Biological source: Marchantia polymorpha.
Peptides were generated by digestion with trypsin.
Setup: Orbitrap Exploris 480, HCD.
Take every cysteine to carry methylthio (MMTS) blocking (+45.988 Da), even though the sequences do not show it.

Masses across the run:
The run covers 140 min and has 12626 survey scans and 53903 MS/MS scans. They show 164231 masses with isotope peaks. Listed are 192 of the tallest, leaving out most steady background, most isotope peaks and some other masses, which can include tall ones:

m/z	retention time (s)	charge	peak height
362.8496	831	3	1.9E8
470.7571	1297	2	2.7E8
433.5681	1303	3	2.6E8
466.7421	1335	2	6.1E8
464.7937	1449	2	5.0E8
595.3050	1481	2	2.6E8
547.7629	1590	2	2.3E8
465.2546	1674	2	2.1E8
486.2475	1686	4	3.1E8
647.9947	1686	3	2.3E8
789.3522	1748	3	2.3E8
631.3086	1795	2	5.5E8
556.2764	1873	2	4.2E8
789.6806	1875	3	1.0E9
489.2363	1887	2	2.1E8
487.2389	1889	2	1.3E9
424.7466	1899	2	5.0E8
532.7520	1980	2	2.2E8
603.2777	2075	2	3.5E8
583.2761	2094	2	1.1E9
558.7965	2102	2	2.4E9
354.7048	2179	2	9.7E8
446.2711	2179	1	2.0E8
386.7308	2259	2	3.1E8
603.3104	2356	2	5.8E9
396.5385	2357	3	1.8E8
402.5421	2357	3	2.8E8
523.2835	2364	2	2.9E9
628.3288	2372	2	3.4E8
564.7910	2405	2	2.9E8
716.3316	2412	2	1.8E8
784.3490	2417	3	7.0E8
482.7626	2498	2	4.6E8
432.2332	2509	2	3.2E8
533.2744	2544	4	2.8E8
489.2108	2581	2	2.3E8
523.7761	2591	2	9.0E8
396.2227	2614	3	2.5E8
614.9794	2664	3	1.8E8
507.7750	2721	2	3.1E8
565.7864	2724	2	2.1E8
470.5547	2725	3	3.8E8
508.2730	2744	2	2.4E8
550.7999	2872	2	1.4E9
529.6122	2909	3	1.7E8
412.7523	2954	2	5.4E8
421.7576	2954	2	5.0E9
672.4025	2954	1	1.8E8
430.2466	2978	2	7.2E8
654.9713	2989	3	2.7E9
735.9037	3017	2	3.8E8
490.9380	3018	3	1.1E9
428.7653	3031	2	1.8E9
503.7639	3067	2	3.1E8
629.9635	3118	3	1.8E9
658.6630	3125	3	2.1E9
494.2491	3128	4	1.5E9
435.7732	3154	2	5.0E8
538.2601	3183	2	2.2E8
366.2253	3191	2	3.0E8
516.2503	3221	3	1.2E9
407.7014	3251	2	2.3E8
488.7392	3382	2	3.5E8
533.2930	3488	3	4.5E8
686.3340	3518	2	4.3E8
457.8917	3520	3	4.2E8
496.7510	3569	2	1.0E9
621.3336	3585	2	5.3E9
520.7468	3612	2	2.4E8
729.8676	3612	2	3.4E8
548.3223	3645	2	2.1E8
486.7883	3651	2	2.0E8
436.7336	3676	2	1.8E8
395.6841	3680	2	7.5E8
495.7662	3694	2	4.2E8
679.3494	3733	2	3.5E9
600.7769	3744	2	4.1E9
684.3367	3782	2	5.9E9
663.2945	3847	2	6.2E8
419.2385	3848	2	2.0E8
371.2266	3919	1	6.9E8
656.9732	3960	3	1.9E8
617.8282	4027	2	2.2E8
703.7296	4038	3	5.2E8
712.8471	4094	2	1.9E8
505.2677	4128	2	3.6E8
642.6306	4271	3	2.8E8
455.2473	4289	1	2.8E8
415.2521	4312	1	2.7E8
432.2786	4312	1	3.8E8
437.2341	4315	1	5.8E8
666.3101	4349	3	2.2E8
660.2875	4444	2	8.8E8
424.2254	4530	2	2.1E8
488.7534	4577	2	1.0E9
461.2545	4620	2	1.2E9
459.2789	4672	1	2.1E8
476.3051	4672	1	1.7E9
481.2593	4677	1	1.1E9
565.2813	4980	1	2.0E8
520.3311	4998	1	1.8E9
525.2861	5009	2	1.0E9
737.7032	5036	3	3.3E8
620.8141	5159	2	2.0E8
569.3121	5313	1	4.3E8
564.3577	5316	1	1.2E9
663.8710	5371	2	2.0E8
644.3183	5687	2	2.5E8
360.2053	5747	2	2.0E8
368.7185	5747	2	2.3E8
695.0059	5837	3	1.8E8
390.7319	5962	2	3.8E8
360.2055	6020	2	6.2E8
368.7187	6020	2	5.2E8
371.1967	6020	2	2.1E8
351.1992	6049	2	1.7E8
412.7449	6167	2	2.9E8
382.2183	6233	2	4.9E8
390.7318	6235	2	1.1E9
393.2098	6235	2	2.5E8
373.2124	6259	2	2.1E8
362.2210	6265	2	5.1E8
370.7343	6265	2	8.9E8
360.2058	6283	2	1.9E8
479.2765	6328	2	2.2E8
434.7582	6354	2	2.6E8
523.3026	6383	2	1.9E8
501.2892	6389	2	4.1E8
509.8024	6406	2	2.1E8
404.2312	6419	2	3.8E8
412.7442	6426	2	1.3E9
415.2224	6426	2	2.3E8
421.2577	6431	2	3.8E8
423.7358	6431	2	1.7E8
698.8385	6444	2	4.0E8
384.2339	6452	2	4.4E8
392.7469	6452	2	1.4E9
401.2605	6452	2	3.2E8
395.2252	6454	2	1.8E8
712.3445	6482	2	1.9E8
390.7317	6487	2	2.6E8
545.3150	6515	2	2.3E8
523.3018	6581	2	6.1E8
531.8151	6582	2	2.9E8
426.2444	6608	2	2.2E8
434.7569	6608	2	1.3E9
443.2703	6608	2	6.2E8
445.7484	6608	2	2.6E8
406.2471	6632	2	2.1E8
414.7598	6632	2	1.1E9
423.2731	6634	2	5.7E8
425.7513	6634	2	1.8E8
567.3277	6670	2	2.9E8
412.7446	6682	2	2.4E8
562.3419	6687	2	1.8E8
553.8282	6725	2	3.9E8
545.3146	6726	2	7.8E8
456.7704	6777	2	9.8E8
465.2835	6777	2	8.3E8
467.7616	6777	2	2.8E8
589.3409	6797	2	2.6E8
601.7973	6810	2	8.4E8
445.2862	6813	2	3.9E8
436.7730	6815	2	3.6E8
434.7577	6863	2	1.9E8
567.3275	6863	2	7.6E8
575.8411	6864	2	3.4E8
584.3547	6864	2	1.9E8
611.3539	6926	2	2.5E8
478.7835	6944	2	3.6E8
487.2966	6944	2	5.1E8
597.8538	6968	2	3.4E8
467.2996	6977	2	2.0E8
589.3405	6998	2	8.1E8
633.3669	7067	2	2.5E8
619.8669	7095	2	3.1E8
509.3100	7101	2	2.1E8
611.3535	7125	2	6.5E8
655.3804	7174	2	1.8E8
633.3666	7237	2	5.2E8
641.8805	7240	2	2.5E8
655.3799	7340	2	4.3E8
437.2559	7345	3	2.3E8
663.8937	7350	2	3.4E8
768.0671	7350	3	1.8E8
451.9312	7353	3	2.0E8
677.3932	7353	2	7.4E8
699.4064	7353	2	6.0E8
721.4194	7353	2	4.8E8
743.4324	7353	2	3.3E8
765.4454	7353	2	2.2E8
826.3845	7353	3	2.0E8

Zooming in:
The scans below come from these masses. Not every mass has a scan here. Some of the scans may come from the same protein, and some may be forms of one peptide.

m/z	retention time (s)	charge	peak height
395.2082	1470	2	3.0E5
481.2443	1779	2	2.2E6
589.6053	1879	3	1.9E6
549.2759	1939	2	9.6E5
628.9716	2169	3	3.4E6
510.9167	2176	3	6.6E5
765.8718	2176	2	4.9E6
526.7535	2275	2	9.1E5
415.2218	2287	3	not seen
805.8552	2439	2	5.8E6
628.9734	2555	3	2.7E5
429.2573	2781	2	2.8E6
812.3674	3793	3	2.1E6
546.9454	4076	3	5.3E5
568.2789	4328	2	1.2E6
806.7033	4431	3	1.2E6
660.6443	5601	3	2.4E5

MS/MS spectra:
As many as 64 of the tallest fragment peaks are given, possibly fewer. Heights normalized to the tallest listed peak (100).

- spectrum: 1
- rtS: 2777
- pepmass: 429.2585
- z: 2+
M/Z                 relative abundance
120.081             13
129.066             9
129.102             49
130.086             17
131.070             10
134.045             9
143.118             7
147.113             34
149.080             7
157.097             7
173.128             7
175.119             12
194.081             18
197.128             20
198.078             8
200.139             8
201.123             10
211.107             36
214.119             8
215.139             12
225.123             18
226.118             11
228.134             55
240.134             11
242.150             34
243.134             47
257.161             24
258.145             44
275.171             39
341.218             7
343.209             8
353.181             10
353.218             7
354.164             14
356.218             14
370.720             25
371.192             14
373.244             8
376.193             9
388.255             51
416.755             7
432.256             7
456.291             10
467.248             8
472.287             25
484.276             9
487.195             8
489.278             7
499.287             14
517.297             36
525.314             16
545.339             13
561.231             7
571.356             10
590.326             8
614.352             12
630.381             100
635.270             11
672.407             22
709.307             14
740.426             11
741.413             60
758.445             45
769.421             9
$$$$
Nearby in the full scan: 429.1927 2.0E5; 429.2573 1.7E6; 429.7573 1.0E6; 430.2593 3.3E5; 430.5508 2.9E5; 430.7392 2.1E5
Annotated peaks:
  147.113 y1+ +K
  275.171 y2+ +Q
  388.255 y3+ +L
  517.297 y4+ +E
  630.381 y5+ +L
  758.445 y6+ +Q
  228.134 b2+ +VQ
  341.218 b3+ +L
  129.102 y1-H2O+
  130.086 y1-NH3+
  257.161 y2-H2O+
  258.145 y2-NH3+
  499.287 y4-H2O+
  740.426 y6-H2O+
  741.413 y6-NH3+
  370.720 y6-H2O++
  211.107 b2-NH3+
  200.139 a2+
  215.139 int. LE-CO
  225.123 int. LE-H2O
  242.150 int. QL
  243.134 int. LE
  353.181 int. QLE-H2O
  356.218 int. LEL
  371.192 int. QLE
  484.276 int. QLEL
First choice: VQLELQK
Probability correct: 99%

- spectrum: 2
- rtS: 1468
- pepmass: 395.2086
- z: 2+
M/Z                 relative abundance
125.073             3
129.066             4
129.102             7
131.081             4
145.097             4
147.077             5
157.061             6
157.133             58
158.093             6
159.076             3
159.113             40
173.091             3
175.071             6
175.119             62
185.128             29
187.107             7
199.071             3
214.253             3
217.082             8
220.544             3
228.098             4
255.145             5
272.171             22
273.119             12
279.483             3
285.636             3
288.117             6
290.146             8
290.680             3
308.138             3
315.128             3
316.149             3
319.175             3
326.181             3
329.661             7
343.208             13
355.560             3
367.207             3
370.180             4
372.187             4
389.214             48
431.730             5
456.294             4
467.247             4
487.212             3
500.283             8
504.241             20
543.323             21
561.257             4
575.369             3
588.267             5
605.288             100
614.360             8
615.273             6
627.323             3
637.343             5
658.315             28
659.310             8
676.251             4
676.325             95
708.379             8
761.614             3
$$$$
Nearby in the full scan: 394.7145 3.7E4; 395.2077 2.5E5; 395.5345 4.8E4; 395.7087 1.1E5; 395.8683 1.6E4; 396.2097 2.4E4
Annotated peaks:
  175.119 y1+ +R
  290.146 y2+ +D
  389.214 y3+ +V
  504.241 y4+ +D
  605.288 y5+ +T
  676.325 y6+ +A
  185.128 b2+ +IA
  158.093 y1-NH3+
  273.119 y2-NH3+
  372.187 y3-NH3+
  487.212 y4-NH3+
  588.267 y5-NH3+
  658.315 y6-H2O+
  329.661 y6-H2O++
  157.133 a2+
  145.097 int. AT-CO
  173.091 int. AT
  199.071 int. TD-H2O
  217.082 int. TD
  288.117 int. ATD
  316.149 int. TDV
First choice: IATDVDR
Probability correct: 99%

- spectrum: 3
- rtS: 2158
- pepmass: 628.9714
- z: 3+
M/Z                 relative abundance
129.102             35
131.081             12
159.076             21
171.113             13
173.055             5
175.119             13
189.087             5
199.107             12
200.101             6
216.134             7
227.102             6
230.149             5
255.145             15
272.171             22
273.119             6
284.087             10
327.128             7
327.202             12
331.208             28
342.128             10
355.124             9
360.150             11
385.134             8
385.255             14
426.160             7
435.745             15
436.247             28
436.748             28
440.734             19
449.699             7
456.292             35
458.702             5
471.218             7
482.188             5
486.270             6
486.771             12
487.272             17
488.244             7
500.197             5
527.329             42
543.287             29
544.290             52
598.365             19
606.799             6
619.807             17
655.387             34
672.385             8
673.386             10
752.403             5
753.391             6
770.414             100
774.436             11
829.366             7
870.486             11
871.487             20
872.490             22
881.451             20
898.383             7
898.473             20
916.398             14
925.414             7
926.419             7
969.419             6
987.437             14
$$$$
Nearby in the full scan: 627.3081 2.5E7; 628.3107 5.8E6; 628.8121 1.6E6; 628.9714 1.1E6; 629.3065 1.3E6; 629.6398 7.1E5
Annotated peaks:
  175.119 y1+ +R
  272.171 y2+ +P
  385.255 y3+ +L
  456.292 y4+ +A
  527.329 y5+ +A
  598.365 y6+ +A
  655.387 y7+ +G
  770.414 y8+ +N(deam)
  898.473 y9+ +Q
  159.076 b2+ +TG
  273.119 b3+ +N
  360.150 b4+ +S
  488.244 b5+ +K
  829.366 b8+ +PED
  916.398 b9+ +S
  458.702 b9++
  987.437 b10+ +A
  255.145 y2-NH3+
  753.391 y8-NH3+
  881.451 y9-NH3+
  471.218 b5-NH3+
  898.383 b9-H2O+
  449.699 b9-H2O++
  969.419 b10-H2O+
  131.081 a2+
  173.055 int. N(deam)G
  199.107 int. PE-CO
  200.101 int. AQ
  216.134 int. SK
  227.102 int. PE
  327.202 int. AAAL
  342.128 int. PED
  500.197 int. PEDSA
First choice: TGNSKPEDSAQN(deam)GAAALPR
Probability correct: 99%

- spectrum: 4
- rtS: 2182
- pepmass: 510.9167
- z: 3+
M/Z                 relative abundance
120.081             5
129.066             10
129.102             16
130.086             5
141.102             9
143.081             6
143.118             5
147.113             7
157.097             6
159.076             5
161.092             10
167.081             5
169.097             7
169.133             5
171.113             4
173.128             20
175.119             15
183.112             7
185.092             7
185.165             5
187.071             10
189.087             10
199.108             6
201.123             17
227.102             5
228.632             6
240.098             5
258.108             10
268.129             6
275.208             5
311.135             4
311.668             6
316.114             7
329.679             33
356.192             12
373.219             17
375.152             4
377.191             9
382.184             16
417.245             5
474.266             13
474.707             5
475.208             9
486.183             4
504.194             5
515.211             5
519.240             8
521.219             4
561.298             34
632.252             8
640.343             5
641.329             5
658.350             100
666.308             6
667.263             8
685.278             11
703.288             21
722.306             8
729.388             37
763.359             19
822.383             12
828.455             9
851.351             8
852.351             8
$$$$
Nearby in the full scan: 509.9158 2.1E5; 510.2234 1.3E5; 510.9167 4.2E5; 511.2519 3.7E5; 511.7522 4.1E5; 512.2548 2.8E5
Annotated peaks:
  175.119 y1+ +R
  373.219 y3+ +PT
  474.266 y4+ +T
  561.298 y5+ +S
  658.350 y6+ +P
  329.679 y6++
  729.388 y7+ +A
  828.455 y8+ +V
  189.087 b2+ +ST
  375.152 b4+ +GE
  504.194 b5+ +E
  632.252 b6+ +Q
  703.288 b7+ +A
  356.192 y3-NH3+
  228.632 y4-H2O++
  640.343 y6-H2O+
  641.329 y6-NH3+
  486.183 b5-H2O+
  685.278 b7-H2O+
  161.092 a2+
  141.102 int. AP-CO
  143.118 int. AV-CO
  157.097 int. PS-CO
  159.076 int. TG
  167.081 int. PS-H2O
  169.097 int. AP
  171.113 int. AV
  185.092 int. PS
  187.071 int. GE
  199.108 int. TP
  316.114 int. GEE
First choice: STGEEQAVAPSTPTR
Probability correct: 99%
Probable second peptide in the scan: AGEPFGGEEK (2+), giving b2+ 129.066, y1+ 147.113, b3+ 258.108, y5+ 519.240, y6+ 666.308, y7+ 763.359

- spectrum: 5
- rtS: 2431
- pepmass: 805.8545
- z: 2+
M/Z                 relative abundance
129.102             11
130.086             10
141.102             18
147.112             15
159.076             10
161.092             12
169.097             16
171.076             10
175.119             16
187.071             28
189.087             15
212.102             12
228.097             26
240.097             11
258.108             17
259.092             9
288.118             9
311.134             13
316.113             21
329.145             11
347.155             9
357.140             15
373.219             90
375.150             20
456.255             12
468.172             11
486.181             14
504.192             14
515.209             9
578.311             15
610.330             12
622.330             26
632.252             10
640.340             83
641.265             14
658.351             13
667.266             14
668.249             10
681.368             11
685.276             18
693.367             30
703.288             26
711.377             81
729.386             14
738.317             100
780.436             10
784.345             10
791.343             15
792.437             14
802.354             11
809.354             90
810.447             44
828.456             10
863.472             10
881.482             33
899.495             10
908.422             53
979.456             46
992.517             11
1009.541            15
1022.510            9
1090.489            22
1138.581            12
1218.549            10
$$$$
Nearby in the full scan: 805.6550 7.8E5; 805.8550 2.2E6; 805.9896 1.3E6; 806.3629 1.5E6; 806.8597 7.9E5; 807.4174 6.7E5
Compared with scan 4, this peptide measures about 79.97 Da heavier. The peaks in common include scan 4's b2+, b4+, b5+, b6+, b7+, y1+ and y3+. Moved by the same mass: that scan's y5+ to 641.265, y6+ to 738.317, y7+ to 809.354, y8+ to 908.422.
Annotated peaks:
  175.119 y1+ +R
  373.219 y3+ +PT
  641.265 y5+ +ST(ph)
  738.317 y6+ +P
  809.354 y7+ +A
  908.422 y8+ +V
  979.456 y9+ +A
  189.087 b2+ +ST
  375.150 b4+ +GE
  504.192 b5+ +E
  632.252 b6+ +Q
  703.288 b7+ +A
  802.354 b8+ +V
  456.255 y4-H3PO4+
  640.340 y6-H3PO4+
  711.377 y7-H3PO4+
  791.343 y7-H2O+
  810.447 y8-H3PO4+
  881.482 y9-H3PO4+
  1009.541 y10-H3PO4+
  1090.489 y10-NH3+
  1138.581 y11-H3PO4+
  1218.549 y11-H2O+
  171.076 b2-H2O+
  228.097 b3-H2O+
  357.140 b4-H2O+
  486.181 b5-H2O+
  685.276 b7-H2O+
  784.345 b8-H2O+
  161.092 a2+
  347.155 a4+
  141.102 int. AP-CO
  159.076 int. TG
  169.097 int. AP
  187.071 int. GE
  240.097 int. EQ-H2O
  258.108 int. EQ
  259.092 int. EE
  288.118 int. TGE
  311.134 int. EQA-H2O
  316.113 int. GEE
  329.145 int. EQA
First choice: STGEEQAVAPST(ph)PTR
Probability correct: 90%
Competing matches: STGEEQAVAPS(ph)TPTR (prob. 5%)
Too few site-determining ions to place the modification firmly.

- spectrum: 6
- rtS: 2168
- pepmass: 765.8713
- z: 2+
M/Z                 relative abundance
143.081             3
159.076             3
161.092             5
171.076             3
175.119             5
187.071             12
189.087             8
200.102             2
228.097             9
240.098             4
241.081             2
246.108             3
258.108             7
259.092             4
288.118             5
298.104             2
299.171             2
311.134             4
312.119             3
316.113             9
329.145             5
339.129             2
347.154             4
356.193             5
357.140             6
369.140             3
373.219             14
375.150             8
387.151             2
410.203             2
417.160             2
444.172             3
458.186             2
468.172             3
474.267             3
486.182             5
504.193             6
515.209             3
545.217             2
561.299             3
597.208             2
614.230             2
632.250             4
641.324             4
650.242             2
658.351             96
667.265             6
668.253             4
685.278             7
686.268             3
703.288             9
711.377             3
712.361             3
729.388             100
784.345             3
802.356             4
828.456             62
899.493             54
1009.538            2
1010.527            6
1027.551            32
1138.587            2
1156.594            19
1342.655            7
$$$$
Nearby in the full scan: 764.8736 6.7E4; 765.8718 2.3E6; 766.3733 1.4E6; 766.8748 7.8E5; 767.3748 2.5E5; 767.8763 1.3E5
The same neutral mass as scan 4, at another charge and at about the same time. The peaks in common include that scan's b7+, y1+, y3+, y4+, y5+, y6+, y7+ and y8+.
Annotated peaks:
  175.119 y1+ +R
  373.219 y3+ +PT
  474.267 y4+ +T
  561.299 y5+ +S
  658.351 y6+ +P
  729.388 y7+ +A
  828.456 y8+ +V
  899.493 y9+ +A
  1027.551 y10+ +Q
  1156.594 y11+ +E
  1342.655 y13+ +GE
  189.087 b2+ +ST
  246.108 b3+ +G
  375.150 b4+ +E
  504.193 b5+ +E
  632.250 b6+ +Q
  703.288 b7+ +A
  802.356 b8+ +V
  356.193 y3-NH3+
  641.324 y6-NH3+
  711.377 y7-H2O+
  712.361 y7-NH3+
  1009.538 y10-H2O+
  1010.527 y10-NH3+
  1138.587 y11-H2O+
  171.076 b2-H2O+
  228.097 b3-H2O+
  357.140 b4-H2O+
  486.182 b5-H2O+
  685.278 b7-H2O+
  686.268 b7-NH3+
  784.345 b8-H2O+
  161.092 a2+
  347.154 a4+
  159.076 int. TG
  187.071 int. GE
  200.102 int. QA
  240.098 int. EQ-H2O
  241.081 int. EE-H2O
  258.108 int. EQ
  259.092 int. EE
  288.118 int. TGE
  298.104 int. GEE-H2O
  299.171 int. QAV
  311.134 int. EQA-H2O
  316.113 int. GEE
  329.145 int. EQA
  369.140 int. EEQ-H2O
  387.151 int. EEQ
  417.160 int. TGEE
  444.172 int. GEEQ
  458.186 int. EEQA
First choice: STGEEQAVAPSTPTR
Probability correct: 99%

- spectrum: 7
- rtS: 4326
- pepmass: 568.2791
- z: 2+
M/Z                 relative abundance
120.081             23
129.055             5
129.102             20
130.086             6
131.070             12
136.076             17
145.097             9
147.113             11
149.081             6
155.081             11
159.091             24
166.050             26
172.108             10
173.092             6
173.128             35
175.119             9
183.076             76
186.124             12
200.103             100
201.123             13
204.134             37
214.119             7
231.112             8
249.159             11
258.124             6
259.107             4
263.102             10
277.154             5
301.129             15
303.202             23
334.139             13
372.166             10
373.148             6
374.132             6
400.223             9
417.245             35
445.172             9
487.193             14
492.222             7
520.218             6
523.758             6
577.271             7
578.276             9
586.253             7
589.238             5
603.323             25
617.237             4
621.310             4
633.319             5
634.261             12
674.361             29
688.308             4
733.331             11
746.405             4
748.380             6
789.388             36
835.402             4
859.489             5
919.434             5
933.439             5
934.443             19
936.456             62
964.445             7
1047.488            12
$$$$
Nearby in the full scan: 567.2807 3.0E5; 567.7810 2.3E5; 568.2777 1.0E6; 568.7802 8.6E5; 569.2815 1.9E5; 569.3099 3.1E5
Annotated peaks:
  147.113 y1+ +K
  204.134 y2+ +G
  303.202 y3+ +V
  417.245 y4+ +N
  603.323 y5+ +W
  674.361 y6+ +A
  789.388 y7+ +D
  936.456 y8+ +F
  200.103 b2+ +AQ
  129.102 y1-H2O+
  130.086 y1-NH3+
  186.124 y2-H2O+
  400.223 y4-NH3+
  919.434 y8-NH3+
  1047.488 y9-NH3+
  523.758 y9-H2O++
  183.076 b2-NH3+
  445.172 b4-NH3+
  172.108 a2+
  214.119 int. NV
  258.124 int. AW
  263.102 int. FD
  301.129 int. WN
  334.139 int. FDA
  372.166 int. AWN
  373.148 int. DAW
  487.193 int. DAWN
  520.218 int. FDAW
  120.081 imm(F)
  159.091 imm(W)
First choice: AQFDAWNVGK
Probability correct: 99%

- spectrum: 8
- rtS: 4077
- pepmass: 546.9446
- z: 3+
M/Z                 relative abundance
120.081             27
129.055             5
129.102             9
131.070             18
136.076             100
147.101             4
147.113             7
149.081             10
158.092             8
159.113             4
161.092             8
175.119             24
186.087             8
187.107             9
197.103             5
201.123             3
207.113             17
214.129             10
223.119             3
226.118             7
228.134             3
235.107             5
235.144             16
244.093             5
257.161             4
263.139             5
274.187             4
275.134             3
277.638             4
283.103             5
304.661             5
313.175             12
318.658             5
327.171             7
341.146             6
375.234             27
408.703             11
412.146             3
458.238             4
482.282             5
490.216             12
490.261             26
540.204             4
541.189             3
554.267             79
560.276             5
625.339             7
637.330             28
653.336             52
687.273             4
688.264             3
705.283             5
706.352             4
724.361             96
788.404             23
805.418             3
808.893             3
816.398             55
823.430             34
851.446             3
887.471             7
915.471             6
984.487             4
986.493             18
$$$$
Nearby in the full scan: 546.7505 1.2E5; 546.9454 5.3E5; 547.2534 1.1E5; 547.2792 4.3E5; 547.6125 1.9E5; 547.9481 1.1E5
Annotated peaks:
  175.119 y1+ +R
  274.187 y2+ +V
  375.234 y3+ +T
  490.261 y4+ +D
  637.330 y5+ +F
  724.361 y6+ +S
  823.430 y7+ +V
  986.493 y8+ +Y
  214.129 b2+ +GR
  554.267 b5+ +PQD
  277.638 b5++
  653.336 b6+ +V
  327.171 b6++
  816.398 b7+ +Y
  408.703 b7++
  915.471 b8+ +V
  458.238 b8++
  158.092 y1-NH3+
  257.161 y2-NH3+
  706.352 y6-H2O+
  805.418 y7-H2O+
  197.103 b2-NH3+
  318.658 b6-NH3++
  984.487 b9-H2O+
  625.339 a6+
  788.404 a7+
  887.471 a8+
  159.113 int. VS-CO
  187.107 int. VS
  201.123 int. TV
  207.113 int. SF-CO
  226.118 int. PQ
  235.107 int. SF
  235.144 int. VY-CO
  244.093 int. QD
  263.139 int. VY
  341.146 int. PQD
  120.081 imm(F)
  136.076 imm(Y)
First choice: GRPQDVYVSFDTVR
Probability correct: 99%

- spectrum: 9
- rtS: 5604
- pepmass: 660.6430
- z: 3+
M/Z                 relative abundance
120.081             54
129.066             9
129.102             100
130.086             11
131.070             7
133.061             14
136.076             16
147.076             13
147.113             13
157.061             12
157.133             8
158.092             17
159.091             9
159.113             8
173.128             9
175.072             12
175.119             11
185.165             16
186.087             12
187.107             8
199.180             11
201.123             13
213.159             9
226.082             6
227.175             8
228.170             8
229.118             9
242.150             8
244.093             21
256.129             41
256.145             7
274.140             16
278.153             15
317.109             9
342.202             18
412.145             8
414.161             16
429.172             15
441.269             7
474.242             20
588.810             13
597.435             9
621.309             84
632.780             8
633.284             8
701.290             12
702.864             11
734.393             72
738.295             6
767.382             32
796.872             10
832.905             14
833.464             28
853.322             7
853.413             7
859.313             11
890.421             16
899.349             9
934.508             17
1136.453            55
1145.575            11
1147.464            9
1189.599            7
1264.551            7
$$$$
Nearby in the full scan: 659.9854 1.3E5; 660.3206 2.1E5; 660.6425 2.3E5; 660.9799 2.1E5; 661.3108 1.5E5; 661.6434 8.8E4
Annotated peaks:
  175.119 y1+ +R
  474.242 y4+ +NNA
  621.309 y5+ +F
  734.393 y6+ +I
  833.464 y7+ +V
  934.508 y8+ +T
  186.087 b2+ +NA
  429.172 b4+ +QD
  899.349 b10+
  1147.464 b12+ +FT
  767.382 y15-H2O++
  412.145 b4-NH3+
  158.092 a2+
  317.109 int. GSGD
  414.161 int. PGSGD
  120.081 imm(F)
First choice: NAQDPGSGDGFTVIFNNAR
Probability correct: 99%

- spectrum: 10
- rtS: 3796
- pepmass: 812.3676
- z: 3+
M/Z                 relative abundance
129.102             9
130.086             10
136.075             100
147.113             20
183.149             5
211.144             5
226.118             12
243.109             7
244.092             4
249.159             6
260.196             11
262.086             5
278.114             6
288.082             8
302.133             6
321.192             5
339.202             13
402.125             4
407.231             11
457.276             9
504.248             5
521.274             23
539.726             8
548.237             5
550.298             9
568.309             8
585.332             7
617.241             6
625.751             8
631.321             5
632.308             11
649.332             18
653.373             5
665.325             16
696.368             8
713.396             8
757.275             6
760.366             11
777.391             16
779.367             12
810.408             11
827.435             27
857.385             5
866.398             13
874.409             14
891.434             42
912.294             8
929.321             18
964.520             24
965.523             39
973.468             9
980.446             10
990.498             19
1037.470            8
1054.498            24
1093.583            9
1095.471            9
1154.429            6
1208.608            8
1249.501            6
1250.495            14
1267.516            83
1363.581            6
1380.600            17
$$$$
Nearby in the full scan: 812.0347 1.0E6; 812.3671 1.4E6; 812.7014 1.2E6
Annotated peaks:
  147.113 y1+ +K
  260.196 y2+ +L
  407.231 y3+ +M(ox)
  521.274 y4+ +N
  649.332 y5+ +Q
  777.391 y6+ +Q
  891.434 y7+ +N
  1054.498 y8+ +Y
  211.144 b2+ +IP
  339.202 b3+ +Q
  550.298 b5+ +PN
  665.325 b6+ +D
  779.367 b7+ +N
  866.398 b8+ +S
  980.446 b9+ +N
  1095.471 b10+ +D
  1267.516 b12+ +GD
  1380.600 b13+ +L
  129.102 y1-H2O+
  130.086 y1-NH3+
  457.276 y4-CH4SO+
  504.248 y4-NH3+
  585.332 y5-CH4SO+
  632.308 y5-NH3+
  713.396 y6-CH4SO+
  760.366 y6-NH3+
  827.435 y7-CH4SO+
  874.409 y7-NH3+
  990.498 y8-CH4SO+
  1037.470 y8-NH3+
  321.192 b3-H2O+
  1249.501 b12-H2O+
  1250.495 b12-NH3+
  1363.581 b13-NH3+
  183.149 a2+
  226.118 int. PQ
  243.109 int. NQ
  262.086 int. NM(ox)
  278.114 int. YN
  288.082 int. DGD
  402.125 int. NDGD
  136.075 imm(Y)
First choice: IPQPNDNSNDGDLYNQQNM(ox)LK via the M+1 peak
Probability correct: 99%

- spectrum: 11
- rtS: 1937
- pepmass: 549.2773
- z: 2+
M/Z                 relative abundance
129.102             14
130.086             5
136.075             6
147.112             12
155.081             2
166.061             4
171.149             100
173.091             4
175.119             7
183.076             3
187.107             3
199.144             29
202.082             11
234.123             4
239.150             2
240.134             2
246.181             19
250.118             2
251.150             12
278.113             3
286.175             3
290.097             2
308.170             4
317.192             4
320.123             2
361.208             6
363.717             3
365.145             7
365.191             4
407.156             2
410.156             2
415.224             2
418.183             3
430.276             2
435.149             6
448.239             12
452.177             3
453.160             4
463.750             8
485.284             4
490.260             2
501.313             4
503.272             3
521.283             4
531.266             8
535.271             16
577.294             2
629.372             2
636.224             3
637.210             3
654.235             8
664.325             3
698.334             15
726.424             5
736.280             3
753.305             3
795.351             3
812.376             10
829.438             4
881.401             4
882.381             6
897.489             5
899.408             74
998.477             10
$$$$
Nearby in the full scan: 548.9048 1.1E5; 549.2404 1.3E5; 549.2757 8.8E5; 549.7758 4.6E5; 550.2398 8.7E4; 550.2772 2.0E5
Annotated peaks:
  147.112 y1+ +K
  246.181 y2+ +V
  361.208 y3+ +D
  448.239 y4+ +S
  535.271 y5+ +S
  698.334 y6+ +Y
  812.376 y7+ +N
  899.408 y8+ +S
  998.477 y9+ +V
  199.144 b2+ +VV
  286.175 b3+ +S
  129.102 y1-H2O+
  130.086 y1-NH3+
  795.351 y7-NH3+
  881.401 y8-H2O+
  882.381 y8-NH3+
  171.149 a2+
  187.107 int. VS
  202.082 int. SN
  250.118 int. NY-CO
  278.113 int. NY
  290.097 int. SSD
  365.145 int. SNY
  452.177 int. SNYS
  453.160 int. YSSD
  136.075 imm(Y)
First choice: VVSNYSSDVK
Probability correct: 99%
Probable second peptide in the scan: EAGGGPQAIAAR (2+), giving y1+ 175.119, y3+ 317.192, y4+ 430.276, y5+ 501.313, y6+ 629.372, y7+ 726.424, y10+ 897.489

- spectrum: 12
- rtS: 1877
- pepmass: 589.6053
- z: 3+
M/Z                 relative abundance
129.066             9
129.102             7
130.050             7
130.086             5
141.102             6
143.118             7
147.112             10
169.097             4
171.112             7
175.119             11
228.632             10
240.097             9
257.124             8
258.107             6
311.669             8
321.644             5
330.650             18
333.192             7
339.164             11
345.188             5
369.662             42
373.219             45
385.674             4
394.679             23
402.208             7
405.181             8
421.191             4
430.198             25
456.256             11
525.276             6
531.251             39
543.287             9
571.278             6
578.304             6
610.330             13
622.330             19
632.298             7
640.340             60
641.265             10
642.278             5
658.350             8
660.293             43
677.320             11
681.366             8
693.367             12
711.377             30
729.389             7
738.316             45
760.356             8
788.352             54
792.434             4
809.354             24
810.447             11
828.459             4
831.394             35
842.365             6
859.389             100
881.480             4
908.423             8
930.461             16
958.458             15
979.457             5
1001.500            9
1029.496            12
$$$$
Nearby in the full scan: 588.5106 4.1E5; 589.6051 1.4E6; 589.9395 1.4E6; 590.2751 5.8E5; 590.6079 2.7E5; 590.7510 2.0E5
Relative to scan 5, the neutral mass is about 156.10 Da heavier. Shared peaks include scan 5's y1+, y3+, y5+, y6+, y7+, y8+ and y9+. Moved by the same mass: that scan's b2+ to 345.188 (b3+ here), b4+ to 531.251 (b5+ here), b5+ to 660.293 (b6+ here), b6+ to 788.352 (b7+ here), b7+ to 859.389 (b8+ here).
Annotated peaks:
  175.119 y1+ +R
  373.219 y3+ +PT
  641.265 y5+ +ST(ph)
  738.316 y6+ +P
  369.662 y6++
  809.354 y7+ +A
  405.181 y7++
  908.423 y8+ +V
  979.457 y9+ +A
  345.188 b3+ +RST
  402.208 b4+ +G
  531.251 b5+ +E
  660.293 b6+ +E
  330.650 b6++
  788.352 b7+ +Q
  394.679 b7++
  859.389 b8+ +A
  430.198 b8++
  958.458 b9+ +V
  1029.496 b10+ +A
  456.256 y4-H3PO4+
  228.632 y4-H3PO4++
  543.287 y5-H3PO4+
  640.340 y6-H3PO4+
  711.377 y7-H3PO4+
  810.447 y8-H3PO4+
  881.480 y9-H3PO4+
  257.124 b5-H2O++
  642.278 b6-H2O+
  321.644 b6-H2O++
  385.674 b7-H2O++
  842.365 b8-NH3+
  421.191 b8-H2O++
  632.298 a6+
  760.356 a7+
  831.394 a8+
  930.461 a9+
  1001.500 a10+
  141.102 int. AP-CO
  143.118 int. AV-CO
  169.097 int. AP
  171.112 int. AV
  240.097 int. EQ-H2O
  258.107 int. EQ
First choice: RSTGEEQAVAPST(ph)PTR
Probability correct: 90%
Competing matches: RSTGEEQAVAPS(ph)TPTR (prob. 5%)
Too few site-determining ions to place the modification firmly.

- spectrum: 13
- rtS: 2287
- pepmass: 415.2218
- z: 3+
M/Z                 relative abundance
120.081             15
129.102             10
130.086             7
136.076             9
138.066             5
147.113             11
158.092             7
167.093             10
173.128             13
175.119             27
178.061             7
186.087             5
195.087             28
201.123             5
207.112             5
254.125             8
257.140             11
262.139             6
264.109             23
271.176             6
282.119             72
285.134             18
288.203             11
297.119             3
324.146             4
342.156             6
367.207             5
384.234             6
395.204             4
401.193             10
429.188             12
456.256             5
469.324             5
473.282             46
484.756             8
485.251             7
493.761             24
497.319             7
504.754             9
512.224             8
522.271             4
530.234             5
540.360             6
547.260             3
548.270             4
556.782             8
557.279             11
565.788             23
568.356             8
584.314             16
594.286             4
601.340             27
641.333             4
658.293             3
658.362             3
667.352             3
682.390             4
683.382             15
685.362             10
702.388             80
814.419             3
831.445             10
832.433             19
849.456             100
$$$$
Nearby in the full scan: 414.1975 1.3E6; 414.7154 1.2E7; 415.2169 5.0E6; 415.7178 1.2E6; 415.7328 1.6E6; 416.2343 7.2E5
Annotated peaks:
  175.119 y1+ +R
  288.203 y2+ +L
  473.282 y4+ +GQ
  601.340 y5+ +Q
  702.388 y6+ +T
  849.456 y7+ +F
  493.761 y8++ +H
  522.271 y9++ +G
  565.788 y10++ +S
  201.123 b2+ +LS
  395.204 b4+ +GH
  158.092 y1-NH3+
  271.176 y2-NH3+
  456.256 y4-NH3+
  584.314 y5-NH3+
  685.362 y6-NH3+
  831.445 y7-H2O+
  832.433 y7-NH3+
  484.756 y8-H2O++
  485.251 y8-NH3++
  556.782 y10-H2O++
  557.279 y10-NH3++
  173.128 a2+
  367.207 a4+
  167.093 int. GH-CO
  186.087 int. QG
  195.087 int. GH
  257.140 int. HF-CO
  264.109 int. SGH-H2O
  282.119 int. SGH
  285.134 int. HF
  342.156 int. GHF
  429.188 int. SGHF
  120.081 imm(F)
First choice: LSGHFTQGQLR
Probability correct: 99%

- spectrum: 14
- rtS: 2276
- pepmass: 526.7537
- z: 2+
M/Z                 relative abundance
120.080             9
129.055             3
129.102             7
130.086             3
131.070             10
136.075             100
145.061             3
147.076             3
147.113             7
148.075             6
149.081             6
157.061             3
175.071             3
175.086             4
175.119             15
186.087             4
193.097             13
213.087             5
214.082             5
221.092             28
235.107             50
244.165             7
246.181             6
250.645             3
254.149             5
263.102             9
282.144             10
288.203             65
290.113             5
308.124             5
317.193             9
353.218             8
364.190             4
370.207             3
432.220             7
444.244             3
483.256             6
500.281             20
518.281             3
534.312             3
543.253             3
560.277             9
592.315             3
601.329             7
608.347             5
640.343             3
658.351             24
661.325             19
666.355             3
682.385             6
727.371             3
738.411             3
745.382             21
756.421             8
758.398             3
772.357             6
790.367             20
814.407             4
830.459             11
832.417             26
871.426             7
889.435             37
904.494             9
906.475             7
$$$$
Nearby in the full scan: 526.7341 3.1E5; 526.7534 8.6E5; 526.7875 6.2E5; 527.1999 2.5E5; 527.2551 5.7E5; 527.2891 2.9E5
Annotated peaks:
  175.119 y1+ +R
  288.203 y2+ +I
  500.281 y4+ +PD
  601.329 y5+ +T
  658.351 y6+ +G
  745.382 y7+ +S
  832.417 y8+ +S
  889.435 y9+ +G
  221.092 b2+ +YG
  308.124 b3+ +S
  483.256 y4-NH3+
  640.343 y6-H2O+
  727.371 y7-H2O+
  364.190 y7-H2O++
  814.407 y8-H2O+
  871.426 y9-H2O+
  290.113 b3-H2O+
  193.097 a2+
  145.061 int. GS
  147.076 int. SS-CO
  157.061 int. SS-H2O
  175.071 int. SS
  213.087 int. PD
  136.075 imm(Y)
First choice: YGSSGTPDIR
Probability correct: 99%

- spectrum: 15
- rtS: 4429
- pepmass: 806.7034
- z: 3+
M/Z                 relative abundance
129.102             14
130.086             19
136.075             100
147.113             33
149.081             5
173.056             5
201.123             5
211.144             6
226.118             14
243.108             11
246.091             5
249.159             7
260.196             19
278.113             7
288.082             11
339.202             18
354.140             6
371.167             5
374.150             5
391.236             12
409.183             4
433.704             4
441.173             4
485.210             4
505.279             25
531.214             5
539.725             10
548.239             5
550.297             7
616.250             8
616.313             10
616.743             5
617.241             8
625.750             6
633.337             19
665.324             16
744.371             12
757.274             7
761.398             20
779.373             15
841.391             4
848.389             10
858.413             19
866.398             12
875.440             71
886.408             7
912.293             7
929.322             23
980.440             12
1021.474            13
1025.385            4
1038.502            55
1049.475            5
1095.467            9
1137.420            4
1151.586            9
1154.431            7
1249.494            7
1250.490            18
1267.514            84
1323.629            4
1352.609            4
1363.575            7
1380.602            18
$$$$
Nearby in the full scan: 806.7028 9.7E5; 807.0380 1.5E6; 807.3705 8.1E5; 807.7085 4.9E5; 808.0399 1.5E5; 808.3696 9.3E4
Annotated peaks:
  147.113 y1+ +K
  260.196 y2+ +L
  391.236 y3+ +M
  505.279 y4+ +N
  633.337 y5+ +Q
  761.398 y6+ +Q
  875.440 y7+ +N
  1038.502 y8+ +Y
  1151.586 y9+ +L
  1323.629 y11+ +GD
  211.144 b2+ +IP
  339.202 b3+ +Q
  550.297 b5+ +PN
  665.324 b6+ +D
  779.373 b7+ +N
  866.398 b8+ +S
  980.440 b9+ +N
  1095.467 b10+ +D
  1267.514 b12+ +GD
  1380.602 b13+ +L
  129.102 y1-H2O+
  130.086 y1-NH3+
  616.313 y5-NH3+
  744.371 y6-NH3+
  858.413 y7-NH3+
  1021.474 y8-NH3+
  848.389 b8-H2O+
  1249.494 b12-H2O+
  1250.490 b12-NH3+
  1363.575 b13-NH3+
  1352.609 a13+
  173.056 int. DG
  226.118 int. PQ
  243.108 int. NQ
  246.091 int. NM
  278.113 int. YN
  288.082 int. DGD
  371.167 int. NQQ
  374.150 int. QNM
  441.173 int. PNDN
  485.210 int. NQQN
  136.075 imm(Y)
First choice: IPQPNDNSNDGDLYNQQNMLK
Probability correct: 95%

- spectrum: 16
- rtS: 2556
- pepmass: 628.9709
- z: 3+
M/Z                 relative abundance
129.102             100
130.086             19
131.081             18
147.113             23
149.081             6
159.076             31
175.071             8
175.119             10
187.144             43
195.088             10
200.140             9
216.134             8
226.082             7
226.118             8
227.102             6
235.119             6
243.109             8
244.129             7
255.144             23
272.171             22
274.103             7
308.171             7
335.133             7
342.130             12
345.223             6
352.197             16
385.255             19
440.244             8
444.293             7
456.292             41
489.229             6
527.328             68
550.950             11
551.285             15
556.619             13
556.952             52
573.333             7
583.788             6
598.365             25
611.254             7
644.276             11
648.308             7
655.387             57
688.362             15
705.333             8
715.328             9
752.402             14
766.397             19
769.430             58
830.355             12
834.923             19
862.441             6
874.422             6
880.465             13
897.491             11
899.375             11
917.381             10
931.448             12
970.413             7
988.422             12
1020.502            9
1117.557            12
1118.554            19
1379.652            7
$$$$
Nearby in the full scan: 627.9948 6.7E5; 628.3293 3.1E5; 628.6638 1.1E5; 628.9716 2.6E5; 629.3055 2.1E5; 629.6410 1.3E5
Same precursor as scan 3, but 7 min later. A modification may sit on another residue here, which would move the fragments between the two sites. The peaks in common include scan 3's b2+, y1+, y2+, y3+, y4+, y5+, y6+ and y7+.
Annotated peaks:
  175.119 y1+ +R
  272.171 y2+ +P
  385.255 y3+ +L
  456.292 y4+ +A
  527.328 y5+ +A
  598.365 y6+ +A
  655.387 y7+ +G
  769.430 y8+ +N
  897.491 y9+ +Q
  159.076 b2+ +TG
  274.103 b3+ +N(deam)
  489.229 b5+ +SK
  715.328 b7+ +PE
  830.355 b8+ +D
  917.381 b9+ +S
  988.422 b10+ +A
  644.276 b13++ +QNG
  255.144 y2-NH3+
  752.402 y8-NH3+
  880.465 y9-NH3+
  1379.652 y14-NH3+
  899.375 b9-H2O+
  970.413 b10-H2O+
  131.081 a2+
  216.134 int. SK
  227.102 int. PE
  243.109 int. QN
  342.130 int. PED
First choice: TGN(deam)SKPEDSAQNGAAALPR
Probability correct: 98%

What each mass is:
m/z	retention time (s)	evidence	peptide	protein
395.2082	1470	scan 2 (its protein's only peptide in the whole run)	IATDVDR	Uncharacterized protein (A0A176WHE8) (rests on one peptide)
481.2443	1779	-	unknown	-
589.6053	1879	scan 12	RSTGEEQAVAPST(ph)PTR (site uncertain)	RIN4 pathogenic type III effector avirulence factor Avr cleavage site domain-containing protein (A0A176WMZ1)
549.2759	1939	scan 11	VVSNYSSDVK	Calponin-homology (CH) domain-containing protein (A0AAF6AUV8)
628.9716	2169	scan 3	TGNSKPEDSAQN(deam)GAAALPR	RIN4 pathogenic type III effector avirulence factor Avr cleavage site domain-containing protein (A0A176WMZ1)
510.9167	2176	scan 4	STGEEQAVAPSTPTR	RIN4 pathogenic type III effector avirulence factor Avr cleavage site domain-containing protein (A0A176WMZ1)
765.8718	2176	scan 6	STGEEQAVAPSTPTR	RIN4 pathogenic type III effector avirulence factor Avr cleavage site domain-containing protein (A0A176WMZ1)
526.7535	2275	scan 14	YGSSGTPDIR	Uncharacterized protein (A0AAF6B1R3)
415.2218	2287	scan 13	LSGHFTQGQLR	Calponin-homology (CH) domain-containing protein (A0AAF6AUV8)
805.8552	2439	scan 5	STGEEQAVAPST(ph)PTR (site uncertain)	RIN4 pathogenic type III effector avirulence factor Avr cleavage site domain-containing protein (A0A176WMZ1)
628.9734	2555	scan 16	TGN(deam)SKPEDSAQNGAAALPR	RIN4 pathogenic type III effector avirulence factor Avr cleavage site domain-containing protein (A0A176WMZ1)
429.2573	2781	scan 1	VQLELQK	Calponin-homology (CH) domain-containing protein (A0AAF6AUV8)
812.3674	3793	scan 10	IPQPNDNSNDGDLYNQQNM(ox)LK via the M+1 peak	RIN4 pathogenic type III effector avirulence factor Avr cleavage site domain-containing protein (A0A176WMZ1)
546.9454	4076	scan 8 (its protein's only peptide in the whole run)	GRPQDVYVSFDTVR	N-acetyltransferase domain-containing protein (A0A176VWJ3) (rests on one peptide)
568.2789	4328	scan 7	AQFDAWNVGK	Calponin-homology (CH) domain-containing protein (A0AAF6AUV8)
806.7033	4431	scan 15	IPQPNDNSNDGDLYNQQNMLK	RIN4 pathogenic type III effector avirulence factor Avr cleavage site domain-containing protein (A0A176WMZ1)
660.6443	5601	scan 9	NAQDPGSGDGFTVIFNNAR	RIN4 pathogenic type III effector avirulence factor Avr cleavage site domain-containing protein (A0A176WMZ1)

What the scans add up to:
- Scans 1, 7, 11 and 13: 4 peptides of Calponin-homology (CH) domain-containing protein (Mp_1g27470, A0AAF6AUV8). These scans cover residues 14-24, 28-37, 87-93 and 288-297 of its 702 residues.
- Scans 3, 4, 5, 6, 9, 10, 12, 15 and 16: 5 peptides of RIN4 pathogenic type III effector avirulence factor Avr cleavage site domain-containing protein (AXG93_4689s1490, A0A176WMZ1). These scans cover residues 200-215, 221-239, 244-262 and 273-293 of its 425 residues.